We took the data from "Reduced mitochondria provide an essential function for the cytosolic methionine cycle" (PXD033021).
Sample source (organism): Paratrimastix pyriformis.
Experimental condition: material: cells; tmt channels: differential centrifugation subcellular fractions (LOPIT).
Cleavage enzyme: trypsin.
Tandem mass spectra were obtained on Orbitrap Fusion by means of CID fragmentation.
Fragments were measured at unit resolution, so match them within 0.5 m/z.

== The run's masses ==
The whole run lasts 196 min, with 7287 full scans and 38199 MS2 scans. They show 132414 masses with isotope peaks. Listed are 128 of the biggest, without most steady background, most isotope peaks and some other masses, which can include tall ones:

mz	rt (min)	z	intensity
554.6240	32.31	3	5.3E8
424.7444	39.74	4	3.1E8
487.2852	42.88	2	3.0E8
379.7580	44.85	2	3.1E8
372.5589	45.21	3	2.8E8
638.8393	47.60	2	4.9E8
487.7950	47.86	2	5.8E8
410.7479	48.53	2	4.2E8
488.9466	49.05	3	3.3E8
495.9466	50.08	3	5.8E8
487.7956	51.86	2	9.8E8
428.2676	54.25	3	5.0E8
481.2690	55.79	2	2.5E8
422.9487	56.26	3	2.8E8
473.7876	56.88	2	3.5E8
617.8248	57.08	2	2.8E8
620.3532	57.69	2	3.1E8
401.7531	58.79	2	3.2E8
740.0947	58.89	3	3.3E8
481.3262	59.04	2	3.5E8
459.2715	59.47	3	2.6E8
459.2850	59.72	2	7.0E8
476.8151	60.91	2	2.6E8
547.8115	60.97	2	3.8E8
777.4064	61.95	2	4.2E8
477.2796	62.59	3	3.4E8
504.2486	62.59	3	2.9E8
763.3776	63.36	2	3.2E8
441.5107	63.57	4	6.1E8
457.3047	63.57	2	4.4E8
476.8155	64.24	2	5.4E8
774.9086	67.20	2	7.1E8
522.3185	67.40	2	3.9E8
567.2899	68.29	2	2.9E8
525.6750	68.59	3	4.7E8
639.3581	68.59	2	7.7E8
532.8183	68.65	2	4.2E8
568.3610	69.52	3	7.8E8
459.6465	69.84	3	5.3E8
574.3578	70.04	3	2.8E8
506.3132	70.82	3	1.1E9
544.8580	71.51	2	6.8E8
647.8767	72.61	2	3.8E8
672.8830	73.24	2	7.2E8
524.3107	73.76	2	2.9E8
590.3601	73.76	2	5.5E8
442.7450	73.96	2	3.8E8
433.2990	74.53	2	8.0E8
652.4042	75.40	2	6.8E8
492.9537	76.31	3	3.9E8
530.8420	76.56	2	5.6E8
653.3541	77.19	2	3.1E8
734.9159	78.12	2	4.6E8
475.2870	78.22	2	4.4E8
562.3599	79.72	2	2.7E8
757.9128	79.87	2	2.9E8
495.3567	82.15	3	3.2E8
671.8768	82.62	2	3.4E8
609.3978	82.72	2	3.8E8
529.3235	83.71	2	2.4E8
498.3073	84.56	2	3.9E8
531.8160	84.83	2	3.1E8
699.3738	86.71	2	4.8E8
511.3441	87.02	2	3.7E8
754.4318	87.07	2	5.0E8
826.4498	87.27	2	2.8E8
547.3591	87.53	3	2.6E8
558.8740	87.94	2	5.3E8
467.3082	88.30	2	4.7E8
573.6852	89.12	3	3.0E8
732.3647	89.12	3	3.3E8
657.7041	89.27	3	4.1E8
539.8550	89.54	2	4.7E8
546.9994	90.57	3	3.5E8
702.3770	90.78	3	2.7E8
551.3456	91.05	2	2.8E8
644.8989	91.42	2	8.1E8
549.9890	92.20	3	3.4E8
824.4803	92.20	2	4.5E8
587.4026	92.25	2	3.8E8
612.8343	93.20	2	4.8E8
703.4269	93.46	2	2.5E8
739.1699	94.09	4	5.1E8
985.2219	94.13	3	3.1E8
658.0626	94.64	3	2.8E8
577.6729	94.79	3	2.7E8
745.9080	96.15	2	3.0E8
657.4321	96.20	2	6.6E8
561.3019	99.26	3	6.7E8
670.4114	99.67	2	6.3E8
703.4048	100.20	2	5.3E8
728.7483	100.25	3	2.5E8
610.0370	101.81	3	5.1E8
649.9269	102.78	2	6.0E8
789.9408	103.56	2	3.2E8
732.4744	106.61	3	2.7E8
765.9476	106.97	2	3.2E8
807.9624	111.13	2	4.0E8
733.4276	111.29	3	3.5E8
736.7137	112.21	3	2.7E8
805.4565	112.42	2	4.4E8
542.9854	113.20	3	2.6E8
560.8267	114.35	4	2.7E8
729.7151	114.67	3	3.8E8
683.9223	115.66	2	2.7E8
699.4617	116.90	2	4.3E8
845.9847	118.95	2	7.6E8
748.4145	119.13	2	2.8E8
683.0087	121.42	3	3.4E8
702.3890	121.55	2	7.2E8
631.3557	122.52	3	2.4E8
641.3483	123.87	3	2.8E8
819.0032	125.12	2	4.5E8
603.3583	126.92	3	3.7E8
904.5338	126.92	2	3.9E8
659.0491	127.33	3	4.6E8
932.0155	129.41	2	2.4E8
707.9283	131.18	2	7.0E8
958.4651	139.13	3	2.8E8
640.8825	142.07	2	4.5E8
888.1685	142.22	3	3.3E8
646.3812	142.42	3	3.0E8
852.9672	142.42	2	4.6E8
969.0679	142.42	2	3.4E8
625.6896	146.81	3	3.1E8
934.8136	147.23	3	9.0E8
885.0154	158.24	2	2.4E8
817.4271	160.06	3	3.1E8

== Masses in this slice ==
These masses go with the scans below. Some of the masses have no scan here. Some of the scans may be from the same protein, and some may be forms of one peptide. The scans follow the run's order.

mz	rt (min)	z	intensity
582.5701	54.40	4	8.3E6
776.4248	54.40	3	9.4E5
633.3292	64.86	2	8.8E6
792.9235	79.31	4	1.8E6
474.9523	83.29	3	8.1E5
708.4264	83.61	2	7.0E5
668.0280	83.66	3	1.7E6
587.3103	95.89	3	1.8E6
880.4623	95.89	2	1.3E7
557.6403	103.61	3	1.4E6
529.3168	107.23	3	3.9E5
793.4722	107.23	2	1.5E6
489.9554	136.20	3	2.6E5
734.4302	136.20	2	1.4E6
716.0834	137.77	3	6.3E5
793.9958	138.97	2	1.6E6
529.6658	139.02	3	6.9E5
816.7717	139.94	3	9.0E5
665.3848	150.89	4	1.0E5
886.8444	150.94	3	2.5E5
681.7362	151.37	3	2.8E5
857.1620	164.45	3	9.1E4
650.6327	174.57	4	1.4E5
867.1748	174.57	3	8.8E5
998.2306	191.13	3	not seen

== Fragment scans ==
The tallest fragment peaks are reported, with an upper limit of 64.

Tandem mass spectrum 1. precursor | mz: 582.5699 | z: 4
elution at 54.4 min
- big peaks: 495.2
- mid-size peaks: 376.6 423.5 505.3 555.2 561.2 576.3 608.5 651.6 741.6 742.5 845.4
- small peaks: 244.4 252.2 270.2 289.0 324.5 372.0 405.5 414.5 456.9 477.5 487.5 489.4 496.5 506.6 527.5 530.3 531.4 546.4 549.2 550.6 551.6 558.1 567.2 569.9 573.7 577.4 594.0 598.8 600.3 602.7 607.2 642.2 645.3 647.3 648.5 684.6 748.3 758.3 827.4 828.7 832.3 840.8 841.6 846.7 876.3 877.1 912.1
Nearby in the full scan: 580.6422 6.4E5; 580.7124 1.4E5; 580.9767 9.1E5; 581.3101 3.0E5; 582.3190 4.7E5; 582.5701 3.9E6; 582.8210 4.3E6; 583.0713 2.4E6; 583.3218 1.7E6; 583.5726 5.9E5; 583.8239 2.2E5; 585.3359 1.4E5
Hits:
1. [TMT6plex]-YHPDK[TMT6plex]NPGDPTAAEK[TMT6plex] [0.99]
Peak assignments:
mz,ion
505.3,y2
576.3,y3
647.3,y4
845.4,y6
423.5,y6^2+
530.3,b2
741.6,b9^2+
495.2,b9^3+
561.2,b11^3+
608.5,b13^3+
651.6,b14^3+
827.4,y6-18
531.4,b2 isotope
577.4,y3 isotope
648.5,y4 isotope

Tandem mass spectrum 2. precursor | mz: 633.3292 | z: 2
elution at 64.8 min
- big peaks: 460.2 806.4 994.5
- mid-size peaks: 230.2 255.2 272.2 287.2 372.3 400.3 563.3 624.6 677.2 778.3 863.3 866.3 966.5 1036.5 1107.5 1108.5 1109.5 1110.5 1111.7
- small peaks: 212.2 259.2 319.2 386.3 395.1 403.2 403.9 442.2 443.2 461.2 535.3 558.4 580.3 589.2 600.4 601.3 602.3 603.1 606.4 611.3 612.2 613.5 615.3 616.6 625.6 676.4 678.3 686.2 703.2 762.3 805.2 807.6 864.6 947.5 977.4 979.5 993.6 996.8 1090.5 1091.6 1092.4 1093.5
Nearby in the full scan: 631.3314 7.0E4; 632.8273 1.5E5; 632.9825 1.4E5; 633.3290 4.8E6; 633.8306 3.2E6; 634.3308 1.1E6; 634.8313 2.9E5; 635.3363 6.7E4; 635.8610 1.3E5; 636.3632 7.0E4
Hits:
1. [TMT6plex]-GIYNEGMPR [0.99]
Peak assignments:
mz,ion
272.2,y2
403.2,y3
460.2,y4
589.2,y5
703.2,y6
866.3,y7
979.5,y8
287.2,b1
400.3,b2
563.3,b3
677.2,b4
806.4,b5
863.3,b6
994.5,b7
1091.6,b8
255.2,y2-17
386.3,y3-17
442.2,y4-18
686.2,y6-17
259.2,a1
372.3,a2
778.3,a5
966.5,a7
624.6,p-18^2+
461.2,y4 isotope
678.3,b4 isotope
1092.4,b8 isotope

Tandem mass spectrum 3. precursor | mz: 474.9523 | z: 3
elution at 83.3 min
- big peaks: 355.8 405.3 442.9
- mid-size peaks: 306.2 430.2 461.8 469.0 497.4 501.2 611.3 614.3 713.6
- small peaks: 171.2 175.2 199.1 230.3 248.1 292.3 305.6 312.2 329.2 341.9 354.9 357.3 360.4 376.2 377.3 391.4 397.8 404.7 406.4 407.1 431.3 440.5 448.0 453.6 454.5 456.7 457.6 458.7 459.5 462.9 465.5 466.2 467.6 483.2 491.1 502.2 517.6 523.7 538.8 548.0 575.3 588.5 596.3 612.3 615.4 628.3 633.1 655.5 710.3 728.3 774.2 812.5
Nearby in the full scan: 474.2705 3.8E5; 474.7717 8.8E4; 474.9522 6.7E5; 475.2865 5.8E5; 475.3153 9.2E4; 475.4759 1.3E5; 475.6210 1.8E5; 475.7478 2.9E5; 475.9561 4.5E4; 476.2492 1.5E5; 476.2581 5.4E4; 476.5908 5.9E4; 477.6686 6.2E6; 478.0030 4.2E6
Hits:
1. [TMT6plex]-FPHVVIATPGR [0.99]
Peak assignments:
mz,ion
329.2,y3
430.2,y4
501.2,y5
614.3,y6
713.6,y7
812.5,y8
377.3,b1
611.3,b3
306.2,b3^2+
710.3,b4
355.8,b4^2+
405.3,b5^2+
461.8,b6^2+
497.4,b7^2+
548.0,b8^2+
469.0,p-18^3+
431.3,y4 isotope
502.2,y5 isotope
612.3,b3 isotope
615.4,y6 isotope

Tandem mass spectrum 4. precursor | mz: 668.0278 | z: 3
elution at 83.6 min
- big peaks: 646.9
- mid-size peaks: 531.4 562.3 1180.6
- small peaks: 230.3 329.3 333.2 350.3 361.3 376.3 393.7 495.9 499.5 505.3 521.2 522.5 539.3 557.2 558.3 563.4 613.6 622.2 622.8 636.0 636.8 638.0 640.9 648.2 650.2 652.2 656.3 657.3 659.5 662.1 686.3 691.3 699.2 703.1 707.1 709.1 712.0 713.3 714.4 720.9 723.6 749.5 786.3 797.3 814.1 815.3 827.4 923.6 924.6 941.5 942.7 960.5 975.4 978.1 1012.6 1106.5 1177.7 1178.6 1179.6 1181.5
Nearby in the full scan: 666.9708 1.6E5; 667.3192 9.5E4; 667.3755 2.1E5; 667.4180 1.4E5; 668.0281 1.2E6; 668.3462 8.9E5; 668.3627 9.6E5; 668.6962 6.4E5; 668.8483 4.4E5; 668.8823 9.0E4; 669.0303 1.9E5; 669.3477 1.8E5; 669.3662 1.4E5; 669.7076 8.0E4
Hits:
1. [TMT6plex]-VLDVGIDAGM[Oxidation]SHGEK[TMT6plex] [0.99]
Peak assignments:
mz,ion
376.3,y1
562.3,y3
699.2,y4
786.3,y5
495.9,y7^2+
531.4,y8^2+
723.6,y12^2+
557.2,b3
656.3,b4
713.3,b5
941.5,b7
1012.6,b8
720.9,b12^2+
814.1,b14^2+
539.3,b3-18
558.3,b3 isotope
563.4,y3 isotope
657.3,b4 isotope

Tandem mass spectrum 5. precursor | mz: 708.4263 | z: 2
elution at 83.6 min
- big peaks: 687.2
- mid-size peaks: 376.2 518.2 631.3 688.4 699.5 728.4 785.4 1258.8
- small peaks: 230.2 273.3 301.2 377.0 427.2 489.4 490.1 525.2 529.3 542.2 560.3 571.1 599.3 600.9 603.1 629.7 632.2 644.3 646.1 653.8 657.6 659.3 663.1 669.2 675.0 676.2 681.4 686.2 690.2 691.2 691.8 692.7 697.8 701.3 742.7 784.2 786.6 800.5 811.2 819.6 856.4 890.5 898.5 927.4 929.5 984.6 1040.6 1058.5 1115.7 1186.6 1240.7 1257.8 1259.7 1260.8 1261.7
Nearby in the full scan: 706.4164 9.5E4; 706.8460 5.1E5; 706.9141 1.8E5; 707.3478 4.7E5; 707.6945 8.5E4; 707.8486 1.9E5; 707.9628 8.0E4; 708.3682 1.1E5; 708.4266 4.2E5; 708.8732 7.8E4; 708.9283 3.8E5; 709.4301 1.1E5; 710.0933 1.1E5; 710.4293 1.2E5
Hits:
1. [TMT6plex]-AGC[Carbamidomethyl]LGPAALK[TMT6plex] [0.99]
Peak assignments:
mz,ion
376.2,y1
489.4,y2
560.3,y3
728.4,y5
785.4,y6
898.5,y7
1058.5,y8
1115.7,y9
301.2,b1
518.2,b3
856.4,b7
927.4,b8
1040.6,b9
631.3,b4 or y4
699.5,p-18^2+
377.0,y1 isotope
786.6,y6 isotope

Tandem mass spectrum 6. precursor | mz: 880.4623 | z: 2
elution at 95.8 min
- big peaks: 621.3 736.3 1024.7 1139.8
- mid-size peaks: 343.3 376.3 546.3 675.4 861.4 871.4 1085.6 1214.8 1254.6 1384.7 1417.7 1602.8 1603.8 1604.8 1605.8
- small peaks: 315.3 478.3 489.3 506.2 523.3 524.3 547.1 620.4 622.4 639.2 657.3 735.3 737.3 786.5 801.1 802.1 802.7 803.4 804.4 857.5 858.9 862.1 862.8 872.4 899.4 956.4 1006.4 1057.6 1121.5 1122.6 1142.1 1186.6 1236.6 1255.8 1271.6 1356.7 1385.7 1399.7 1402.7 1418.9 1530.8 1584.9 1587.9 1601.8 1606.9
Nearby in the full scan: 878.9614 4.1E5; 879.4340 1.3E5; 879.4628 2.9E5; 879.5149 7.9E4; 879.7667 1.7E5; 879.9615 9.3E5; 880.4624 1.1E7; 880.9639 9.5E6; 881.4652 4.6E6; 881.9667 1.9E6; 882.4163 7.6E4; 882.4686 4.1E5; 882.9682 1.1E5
Hits:
1. [TMT6plex]-IYDDYGEEGLK[TMT6plex] [0.99]
Peak assignments:
mz,ion
376.3,y1
489.3,y2
546.3,y3
675.4,y4
804.4,y5
861.4,y6
1024.7,y7
1139.8,y8
1254.6,y9
1417.7,y10
343.3,b1
506.2,b2
621.3,b3
736.3,b4
899.4,b5
956.4,b6
1085.6,b7
1214.8,b8
1271.6,b9
1384.7,b10
657.3,y4-18
786.5,y5-18
1121.5,y8-18
1236.6,y9-18
1399.7,y10-18
315.3,a1
478.3,a2
1057.6,a7
1186.6,a8
1356.7,a10
622.4,b3 isotope
737.3,b4 isotope
1385.7,b10 isotope
1418.9,y10 isotope

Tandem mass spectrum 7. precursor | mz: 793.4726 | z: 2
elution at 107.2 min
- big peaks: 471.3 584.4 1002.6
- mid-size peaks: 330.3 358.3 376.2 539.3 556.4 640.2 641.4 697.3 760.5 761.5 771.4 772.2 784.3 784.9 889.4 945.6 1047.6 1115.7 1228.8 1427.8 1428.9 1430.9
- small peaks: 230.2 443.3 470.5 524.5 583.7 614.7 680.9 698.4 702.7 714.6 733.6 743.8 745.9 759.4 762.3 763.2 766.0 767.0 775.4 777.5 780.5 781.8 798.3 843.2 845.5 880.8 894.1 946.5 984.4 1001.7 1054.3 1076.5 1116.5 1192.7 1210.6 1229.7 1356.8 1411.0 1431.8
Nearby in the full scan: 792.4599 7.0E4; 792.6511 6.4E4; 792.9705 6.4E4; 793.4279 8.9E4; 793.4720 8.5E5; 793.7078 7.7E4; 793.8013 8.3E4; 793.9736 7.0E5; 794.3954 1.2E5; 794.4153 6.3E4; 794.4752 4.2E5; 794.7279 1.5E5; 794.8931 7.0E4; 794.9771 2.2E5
Hits:
1. [TMT6plex]-QLLGFTGTYK[TMT6plex] [0.99]
Peak assignments:
mz,ion
376.2,y1
539.3,y2
640.2,y3
697.3,y4
798.3,y5
945.6,y6
1002.6,y7
1115.7,y8
1228.8,y9
358.3,b1
471.3,b2
584.4,b3
641.4,b4
889.4,b6
1047.6,b8
780.5,y5-18
984.4,y7-18
771.4,b5-17
1192.7,b9-18
330.3,a1
443.3,a2
556.4,a3
784.9,p-18^2+
698.4,y4 isotope
772.2,b5-17 isotope
1116.5,y8 isotope
1229.7,y9 isotope

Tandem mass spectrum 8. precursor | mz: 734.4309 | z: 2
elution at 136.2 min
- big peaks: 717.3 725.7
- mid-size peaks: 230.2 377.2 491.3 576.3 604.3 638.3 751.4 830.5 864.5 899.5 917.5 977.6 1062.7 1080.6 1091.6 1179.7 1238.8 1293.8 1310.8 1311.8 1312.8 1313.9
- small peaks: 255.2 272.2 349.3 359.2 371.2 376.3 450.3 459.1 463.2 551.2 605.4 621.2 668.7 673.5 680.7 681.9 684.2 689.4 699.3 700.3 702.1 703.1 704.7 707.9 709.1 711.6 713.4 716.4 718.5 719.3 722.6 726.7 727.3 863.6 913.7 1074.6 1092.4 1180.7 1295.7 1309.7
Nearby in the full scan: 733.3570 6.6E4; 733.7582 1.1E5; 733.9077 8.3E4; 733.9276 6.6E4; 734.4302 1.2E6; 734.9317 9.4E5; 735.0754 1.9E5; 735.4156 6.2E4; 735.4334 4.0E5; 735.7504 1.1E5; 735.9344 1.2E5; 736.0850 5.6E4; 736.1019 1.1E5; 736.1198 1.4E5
Hits:
1. [TMT6plex]-FNLILSYVNR [0.99]
Peak assignments:
mz,ion
551.2,y4
638.3,y5
751.4,y6
376.3,y6^2+
864.5,y7
977.6,y8
1091.6,y9
377.2,b1
491.3,b2
604.3,b3
717.3,b4
830.5,b5
917.5,b6
1080.6,b7
1179.7,b8
1293.8,b9
272.2,y2-17
371.2,y3-17
621.2,y5-17
1074.6,y9-17
899.5,b6-18
1062.7,b7-18
349.3,a1
463.2,a2
576.3,a3
689.4,a4
725.7,p-18^2+
605.4,b3 isotope
718.5,b4 isotope
1180.7,b8 isotope

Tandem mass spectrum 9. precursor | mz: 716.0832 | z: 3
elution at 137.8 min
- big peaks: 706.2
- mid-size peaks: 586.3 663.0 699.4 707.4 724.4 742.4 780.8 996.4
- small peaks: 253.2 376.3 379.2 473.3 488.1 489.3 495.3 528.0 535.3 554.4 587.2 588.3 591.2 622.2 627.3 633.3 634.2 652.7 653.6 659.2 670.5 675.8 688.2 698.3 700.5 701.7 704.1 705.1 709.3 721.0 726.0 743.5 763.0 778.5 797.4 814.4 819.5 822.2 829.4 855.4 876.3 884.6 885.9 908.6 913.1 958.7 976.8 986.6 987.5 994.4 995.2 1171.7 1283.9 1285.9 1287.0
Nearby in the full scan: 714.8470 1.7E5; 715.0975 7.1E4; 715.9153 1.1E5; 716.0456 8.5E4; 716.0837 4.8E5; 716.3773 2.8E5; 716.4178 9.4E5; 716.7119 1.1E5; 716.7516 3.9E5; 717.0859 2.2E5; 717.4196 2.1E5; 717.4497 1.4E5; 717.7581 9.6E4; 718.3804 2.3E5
Hits:
1. [TMT6plex]-TMEDLRPLFDIPIK[TMT6plex] [0.99]
Peak assignments:
mz,ion
376.3,y1
586.3,y3
699.4,y4
814.4,y5
1171.7,y8
721.0,y10^2+
778.5,y11^2+
908.6,y13^2+
591.2,b3
706.2,b4
724.4,b10^2+
780.8,b11^2+
829.4,b12^2+
885.9,b13^2+
797.4,y5-17
587.2,y3 isotope
700.5,y4 isotope
707.4,b4 isotope

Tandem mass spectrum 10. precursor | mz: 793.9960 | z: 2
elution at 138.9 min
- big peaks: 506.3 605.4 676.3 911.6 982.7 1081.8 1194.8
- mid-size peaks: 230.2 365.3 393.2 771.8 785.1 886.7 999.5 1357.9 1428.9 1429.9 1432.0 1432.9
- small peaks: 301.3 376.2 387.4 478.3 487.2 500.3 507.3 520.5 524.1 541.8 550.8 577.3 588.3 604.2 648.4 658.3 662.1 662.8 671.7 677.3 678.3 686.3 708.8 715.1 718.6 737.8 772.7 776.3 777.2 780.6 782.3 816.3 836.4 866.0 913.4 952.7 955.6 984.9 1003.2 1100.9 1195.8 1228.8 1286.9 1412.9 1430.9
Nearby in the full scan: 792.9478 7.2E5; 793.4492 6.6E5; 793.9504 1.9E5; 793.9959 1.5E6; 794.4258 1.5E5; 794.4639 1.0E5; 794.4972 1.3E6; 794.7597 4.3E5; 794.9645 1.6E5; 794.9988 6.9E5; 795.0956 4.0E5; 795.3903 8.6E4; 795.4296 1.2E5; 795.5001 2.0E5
Hits:
1. [TMT6plex]-YLVAPLITQLAR [0.99]
Peak assignments:
mz,ion
487.2,y4
588.3,y5
911.6,y8
982.7,y9
1081.8,y10
1194.8,y11
393.2,b1
506.3,b2
605.4,b3
676.3,b4
886.7,b6
999.5,b7
1100.9,b8
1228.8,b9
1412.9,b11
658.3,b4-18
365.3,a1
478.3,a2
577.3,a3
648.4,a4
785.1,p-18^2+
507.3,b2 isotope
677.3,b4 isotope
1195.8,y11 isotope

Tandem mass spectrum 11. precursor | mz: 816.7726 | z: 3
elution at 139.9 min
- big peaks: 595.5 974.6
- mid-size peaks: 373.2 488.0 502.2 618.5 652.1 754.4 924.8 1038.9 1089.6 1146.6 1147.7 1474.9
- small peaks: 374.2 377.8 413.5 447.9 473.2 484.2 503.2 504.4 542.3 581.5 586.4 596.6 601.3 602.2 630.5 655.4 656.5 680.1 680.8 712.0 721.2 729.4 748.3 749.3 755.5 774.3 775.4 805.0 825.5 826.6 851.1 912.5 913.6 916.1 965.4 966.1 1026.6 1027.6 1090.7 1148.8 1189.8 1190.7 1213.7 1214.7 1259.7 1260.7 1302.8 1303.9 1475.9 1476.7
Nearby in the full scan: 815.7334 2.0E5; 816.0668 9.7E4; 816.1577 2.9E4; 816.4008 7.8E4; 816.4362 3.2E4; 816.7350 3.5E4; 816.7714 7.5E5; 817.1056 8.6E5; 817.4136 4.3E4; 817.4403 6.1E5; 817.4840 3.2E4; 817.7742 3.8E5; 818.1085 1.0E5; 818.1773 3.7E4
Hits:
1. [TMT6plex]-AGALLVASNYIGDPEFVEPTR [0.99]
Peak assignments:
mz,ion
373.2,y3
502.2,y4
601.3,y5
748.3,y6
974.6,y8
488.0,y8^2+
1089.6,y9
1146.6,y10
1259.7,y11
630.5,y11^2+
712.0,y12^2+
542.3,b4
655.4,b5
754.4,b6
825.5,b7
912.5,b8
1026.6,b9
1189.8,b10
595.5,b10^2+
1302.8,b11
652.1,b11^2+
1474.9,b13
851.1,b15^2+
924.8,b16^2+
1038.9,b18^2+
484.2,y4-18
586.4,b10-18^2+
374.2,y3 isotope
503.2,y4 isotope
656.5,b5 isotope
749.3,y6 isotope
755.5,b6 isotope
826.6,b7 isotope
1090.7,y9 isotope
1147.7,y10 isotope
1190.7,b10 isotope
1260.7,y11 isotope
1303.9,b11 isotope
1475.9,b13 isotope

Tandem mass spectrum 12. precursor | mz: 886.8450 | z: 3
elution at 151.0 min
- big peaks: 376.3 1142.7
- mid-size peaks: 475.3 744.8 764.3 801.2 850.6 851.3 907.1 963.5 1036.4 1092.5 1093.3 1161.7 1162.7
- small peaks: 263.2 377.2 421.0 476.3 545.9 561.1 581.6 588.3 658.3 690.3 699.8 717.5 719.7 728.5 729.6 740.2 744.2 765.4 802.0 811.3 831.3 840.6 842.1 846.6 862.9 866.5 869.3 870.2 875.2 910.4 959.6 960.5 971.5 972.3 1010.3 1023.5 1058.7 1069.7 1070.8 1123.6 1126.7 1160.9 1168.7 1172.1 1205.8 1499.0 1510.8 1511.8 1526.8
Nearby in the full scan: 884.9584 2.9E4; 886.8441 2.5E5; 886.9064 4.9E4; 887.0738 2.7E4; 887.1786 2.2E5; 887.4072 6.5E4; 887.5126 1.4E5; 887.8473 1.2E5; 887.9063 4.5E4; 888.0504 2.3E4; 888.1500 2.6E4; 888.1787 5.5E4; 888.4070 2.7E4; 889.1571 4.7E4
Hits:
1. [TMT6plex]-VTVQATGM[Oxidation]GAPSAAIVIEELVK[TMT6plex] [0.90]
Peak assignments:
mz,ion
376.3,y1
475.3,y2
717.5,y4
846.6,y5
959.6,y6
1058.7,y7
728.5,b5
1161.7,b10
581.6,b10^2+
744.8,b14^2+
801.2,b15^2+
850.6,b16^2+
971.5,b18^2+
1036.4,b19^2+
1092.5,b20^2+
377.2,y1 isotope
476.3,y2 isotope
960.5,y6 isotope
1162.7,b10 isotope

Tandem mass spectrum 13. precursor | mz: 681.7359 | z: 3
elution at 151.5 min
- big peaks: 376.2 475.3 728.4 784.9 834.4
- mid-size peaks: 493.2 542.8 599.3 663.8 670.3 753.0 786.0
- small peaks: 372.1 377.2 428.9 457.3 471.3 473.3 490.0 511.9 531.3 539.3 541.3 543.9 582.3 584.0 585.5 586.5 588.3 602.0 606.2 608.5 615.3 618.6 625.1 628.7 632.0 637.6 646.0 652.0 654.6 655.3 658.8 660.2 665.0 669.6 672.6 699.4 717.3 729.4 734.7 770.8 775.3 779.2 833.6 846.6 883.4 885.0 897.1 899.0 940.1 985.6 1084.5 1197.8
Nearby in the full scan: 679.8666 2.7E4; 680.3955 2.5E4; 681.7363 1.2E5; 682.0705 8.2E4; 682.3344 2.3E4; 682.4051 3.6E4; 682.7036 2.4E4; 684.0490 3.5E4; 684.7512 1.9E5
Against scan 12, this peptide measures about 615.33 Da lighter. Recurring here: that scan's y1, y2, y4 and y5. Shifted by that mass, divided by the ion's charge: that scan's b15^2+ to 493.2 (b9^2+ here), b16^2+ to 542.8 (b10^2+ here), b18^2+ to 663.8 (b12^2+ here), b19^2+ to 728.4 (b13^2+ here).
Hits:
1. [TMT6plex]-GMGAPSAAIVIEELVK[TMT6plex] [0.99]
Peak assignments:
mz,ion
376.2,y1
475.3,y2
588.3,y3
717.3,y4
846.6,y5
985.6,b9
493.2,b9^2+
1084.5,b10
542.8,b10^2+
1197.8,b11
599.3,b11^2+
663.8,b12^2+
728.4,b13^2+
834.4,b15^2+
699.4,y4-18
655.3,b12-18^2+ or b12-17^2+
784.9,y13^2+ or b14^2+
377.2,y1 isotope

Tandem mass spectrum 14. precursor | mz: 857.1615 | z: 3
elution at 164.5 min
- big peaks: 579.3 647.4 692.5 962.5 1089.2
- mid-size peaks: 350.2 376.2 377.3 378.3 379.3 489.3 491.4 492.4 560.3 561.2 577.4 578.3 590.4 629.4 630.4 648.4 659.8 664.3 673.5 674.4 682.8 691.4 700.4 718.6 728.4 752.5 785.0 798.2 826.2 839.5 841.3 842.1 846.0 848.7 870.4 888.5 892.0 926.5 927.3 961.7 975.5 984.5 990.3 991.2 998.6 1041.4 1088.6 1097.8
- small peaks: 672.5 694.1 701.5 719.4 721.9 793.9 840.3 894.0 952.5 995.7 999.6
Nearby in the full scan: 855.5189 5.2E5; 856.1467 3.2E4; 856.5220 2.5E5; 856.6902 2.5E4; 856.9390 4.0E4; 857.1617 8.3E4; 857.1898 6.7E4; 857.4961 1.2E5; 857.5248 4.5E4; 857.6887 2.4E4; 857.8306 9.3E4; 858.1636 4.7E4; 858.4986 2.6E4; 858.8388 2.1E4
Hits:
1. [TMT6plex]-LSVGDSPLPEC[Carbamidomethyl]ALLGLAGTLK[TMT6plex] [0.99]
Peak assignments:
mz,ion
376.2,y1
489.3,y2
590.4,y3
647.4,y4
718.6,y5
888.5,y7
673.5,y11^2+
998.6,b8
728.4,b12^2+
785.0,b13^2+
841.3,b14^2+
870.4,b15^2+
926.5,b16^2+
962.5,b17^2+
629.4,y4-18
700.4,y5-18
630.4,y4-18 isotope
648.4,y4 isotope
999.6,b8 isotope

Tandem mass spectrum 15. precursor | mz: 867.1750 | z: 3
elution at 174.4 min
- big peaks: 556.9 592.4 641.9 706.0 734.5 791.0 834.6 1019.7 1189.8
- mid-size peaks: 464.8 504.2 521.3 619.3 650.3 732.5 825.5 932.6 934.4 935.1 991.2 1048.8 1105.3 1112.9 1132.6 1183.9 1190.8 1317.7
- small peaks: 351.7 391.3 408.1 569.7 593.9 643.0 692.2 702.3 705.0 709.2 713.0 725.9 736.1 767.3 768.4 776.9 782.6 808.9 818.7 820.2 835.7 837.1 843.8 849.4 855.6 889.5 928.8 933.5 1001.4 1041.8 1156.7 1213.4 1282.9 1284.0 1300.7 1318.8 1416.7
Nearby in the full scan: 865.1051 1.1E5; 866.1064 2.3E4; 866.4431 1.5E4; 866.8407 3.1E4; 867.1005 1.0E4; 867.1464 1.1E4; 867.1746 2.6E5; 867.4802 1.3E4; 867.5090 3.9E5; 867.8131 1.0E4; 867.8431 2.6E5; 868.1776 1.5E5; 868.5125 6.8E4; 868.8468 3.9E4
Hits:
1. [TMT6plex]-K[TMT6plex]DLLLAAVQGISAELDLTDR [0.99]
Peak assignments:
mz,ion
391.3,y3
504.2,y4
619.3,y5
732.5,y6
932.6,y8
1019.7,y9
1132.6,y10
1189.8,y11
1317.7,y12
1416.7,y13
709.2,y13^2+
351.7,b2^2+
928.8,b4
464.8,b4^2+
1041.8,b5
521.3,b5^2+
1112.9,b6
556.9,b6^2+
1183.9,b7
592.4,b7^2+
1282.9,b8
641.9,b8^2+
706.0,b9^2+
734.5,b10^2+
791.0,b11^2+
834.6,b12^2+
934.4,b14^2+
991.2,b15^2+
1048.8,b16^2+
1105.3,b17^2+
1213.4,b19^2+
1300.7,y12-17
650.3,y12-18^2+
825.5,b12-18^2+
933.5,y8 isotope
1190.8,y11 isotope
1284.0,b8 isotope
1318.8,y12 isotope

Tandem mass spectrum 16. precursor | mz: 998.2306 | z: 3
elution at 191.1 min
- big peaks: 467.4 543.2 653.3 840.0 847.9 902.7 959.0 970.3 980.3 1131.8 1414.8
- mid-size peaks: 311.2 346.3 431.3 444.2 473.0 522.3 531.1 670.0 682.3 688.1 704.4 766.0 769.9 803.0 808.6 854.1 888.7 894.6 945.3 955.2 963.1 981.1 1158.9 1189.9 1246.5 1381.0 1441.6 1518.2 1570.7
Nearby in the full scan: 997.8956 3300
Hits: no confident match

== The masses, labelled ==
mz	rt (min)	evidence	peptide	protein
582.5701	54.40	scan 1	[TMT6plex]-YHPDK[TMT6plex]NPGDPTAAEK[TMT6plex]	DnaJ subfamily A member 2 (A0ABQ8UVP4)
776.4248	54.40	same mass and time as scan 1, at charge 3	[TMT6plex]-YHPDK[TMT6plex]NPGDPTAAEK[TMT6plex]	DnaJ subfamily A member 2 (A0ABQ8UVP4)
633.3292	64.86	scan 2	[TMT6plex]-GIYNEGMPR	DnaJ subfamily A member 2 (A0ABQ8UVP4)
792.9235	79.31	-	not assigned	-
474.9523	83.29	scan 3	[TMT6plex]-FPHVVIATPGR	DEAD-box ATP-dependent RNA helicase 36 (A0ABQ8UUC5)
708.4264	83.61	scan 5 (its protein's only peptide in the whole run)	[TMT6plex]-AGC[Carbamidomethyl]LGPAALK[TMT6plex]	Uncharacterized protein (A0ABQ8UN03) (rests on one peptide)
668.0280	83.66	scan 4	[TMT6plex]-VLDVGIDAGM[Oxidation]SHGEK[TMT6plex]	DnaJ subfamily A member 2 (A0ABQ8UVP4)
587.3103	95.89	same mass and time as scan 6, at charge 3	[TMT6plex]-IYDDYGEEGLK[TMT6plex]	DnaJ subfamily A member 2 (A0ABQ8UVP4)
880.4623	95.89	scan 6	[TMT6plex]-IYDDYGEEGLK[TMT6plex]	DnaJ subfamily A member 2 (A0ABQ8UVP4)
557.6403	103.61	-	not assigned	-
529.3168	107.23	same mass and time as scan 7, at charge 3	[TMT6plex]-QLLGFTGTYK[TMT6plex]	Purine nucleoside phosphorylase DeoD-type (A0ABQ8UCD8)
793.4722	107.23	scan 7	[TMT6plex]-QLLGFTGTYK[TMT6plex]	Purine nucleoside phosphorylase DeoD-type (A0ABQ8UCD8)
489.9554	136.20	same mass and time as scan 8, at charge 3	[TMT6plex]-FNLILSYVNR	Cullin N-terminal domain-containing protein (A0ABQ8USA0)
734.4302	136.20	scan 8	[TMT6plex]-FNLILSYVNR	Cullin N-terminal domain-containing protein (A0ABQ8USA0)
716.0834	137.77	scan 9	[TMT6plex]-TMEDLRPLFDIPIK[TMT6plex]	DEAD-box ATP-dependent RNA helicase 36 (A0ABQ8UUC5)
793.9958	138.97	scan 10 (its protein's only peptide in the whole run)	[TMT6plex]-YLVAPLITQLAR	Peptidase A22A (A0ABQ8UTP8) (rests on one peptide)
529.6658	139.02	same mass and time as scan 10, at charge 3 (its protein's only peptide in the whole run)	[TMT6plex]-YLVAPLITQLAR	Peptidase A22A (A0ABQ8UTP8) (rests on one peptide)
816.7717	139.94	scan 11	[TMT6plex]-AGALLVASNYIGDPEFVEPTR	Purine nucleoside phosphorylase DeoD-type (A0ABQ8UCD8)
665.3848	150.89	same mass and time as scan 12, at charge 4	[TMT6plex]-VTVQATGM[Oxidation]GAPSAAIVIEELVK[TMT6plex]	Purine nucleoside phosphorylase DeoD-type (A0ABQ8UCD8)
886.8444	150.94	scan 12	[TMT6plex]-VTVQATGM[Oxidation]GAPSAAIVIEELVK[TMT6plex]	Purine nucleoside phosphorylase DeoD-type (A0ABQ8UCD8)
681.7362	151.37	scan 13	[TMT6plex]-GMGAPSAAIVIEELVK[TMT6plex]	Purine nucleoside phosphorylase DeoD-type (A0ABQ8UCD8)
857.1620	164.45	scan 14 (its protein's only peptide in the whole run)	[TMT6plex]-LSVGDSPLPEC[Carbamidomethyl]ALLGLAGTLK[TMT6plex]	Uncharacterized protein (A0ABQ8U979) (rests on one peptide)
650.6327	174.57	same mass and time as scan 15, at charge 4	[TMT6plex]-K[TMT6plex]DLLLAAVQGISAELDLTDR	Cullin N-terminal domain-containing protein (A0ABQ8USA0)
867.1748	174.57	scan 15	[TMT6plex]-K[TMT6plex]DLLLAAVQGISAELDLTDR	Cullin N-terminal domain-containing protein (A0ABQ8USA0)
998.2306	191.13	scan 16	not assigned	-

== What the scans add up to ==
- Scans 1, 2, 4 and 6: 4 peptides of DnaJ subfamily A member 2 (PAPYR_431, A0ABQ8UVP4). These scans cover residues 41-55, 74-84, 225-239 and 320-328 of its 416 residues.
- Scans 3 and 9: 2 peptides of DEAD-box ATP-dependent RNA helicase 36 (PAPYR_1200, A0ABQ8UUC5). These scans cover residues 153-163 and 682-695 of its 935 residues.
- Scans 7, 11, 12 and 13: 4 peptides of Purine nucleoside phosphorylase DeoD-type (PAPYR_8343, A0ABQ8UCD8). These scans cover residues 58-67, 71-92 and 210-230 of its 251 residues.
- Scans 8 and 15: 2 peptides of Cullin N-terminal domain-containing protein (PAPYR_2819, A0ABQ8USA0). These scans cover residues 116-125 and 163-182 of its 215 residues.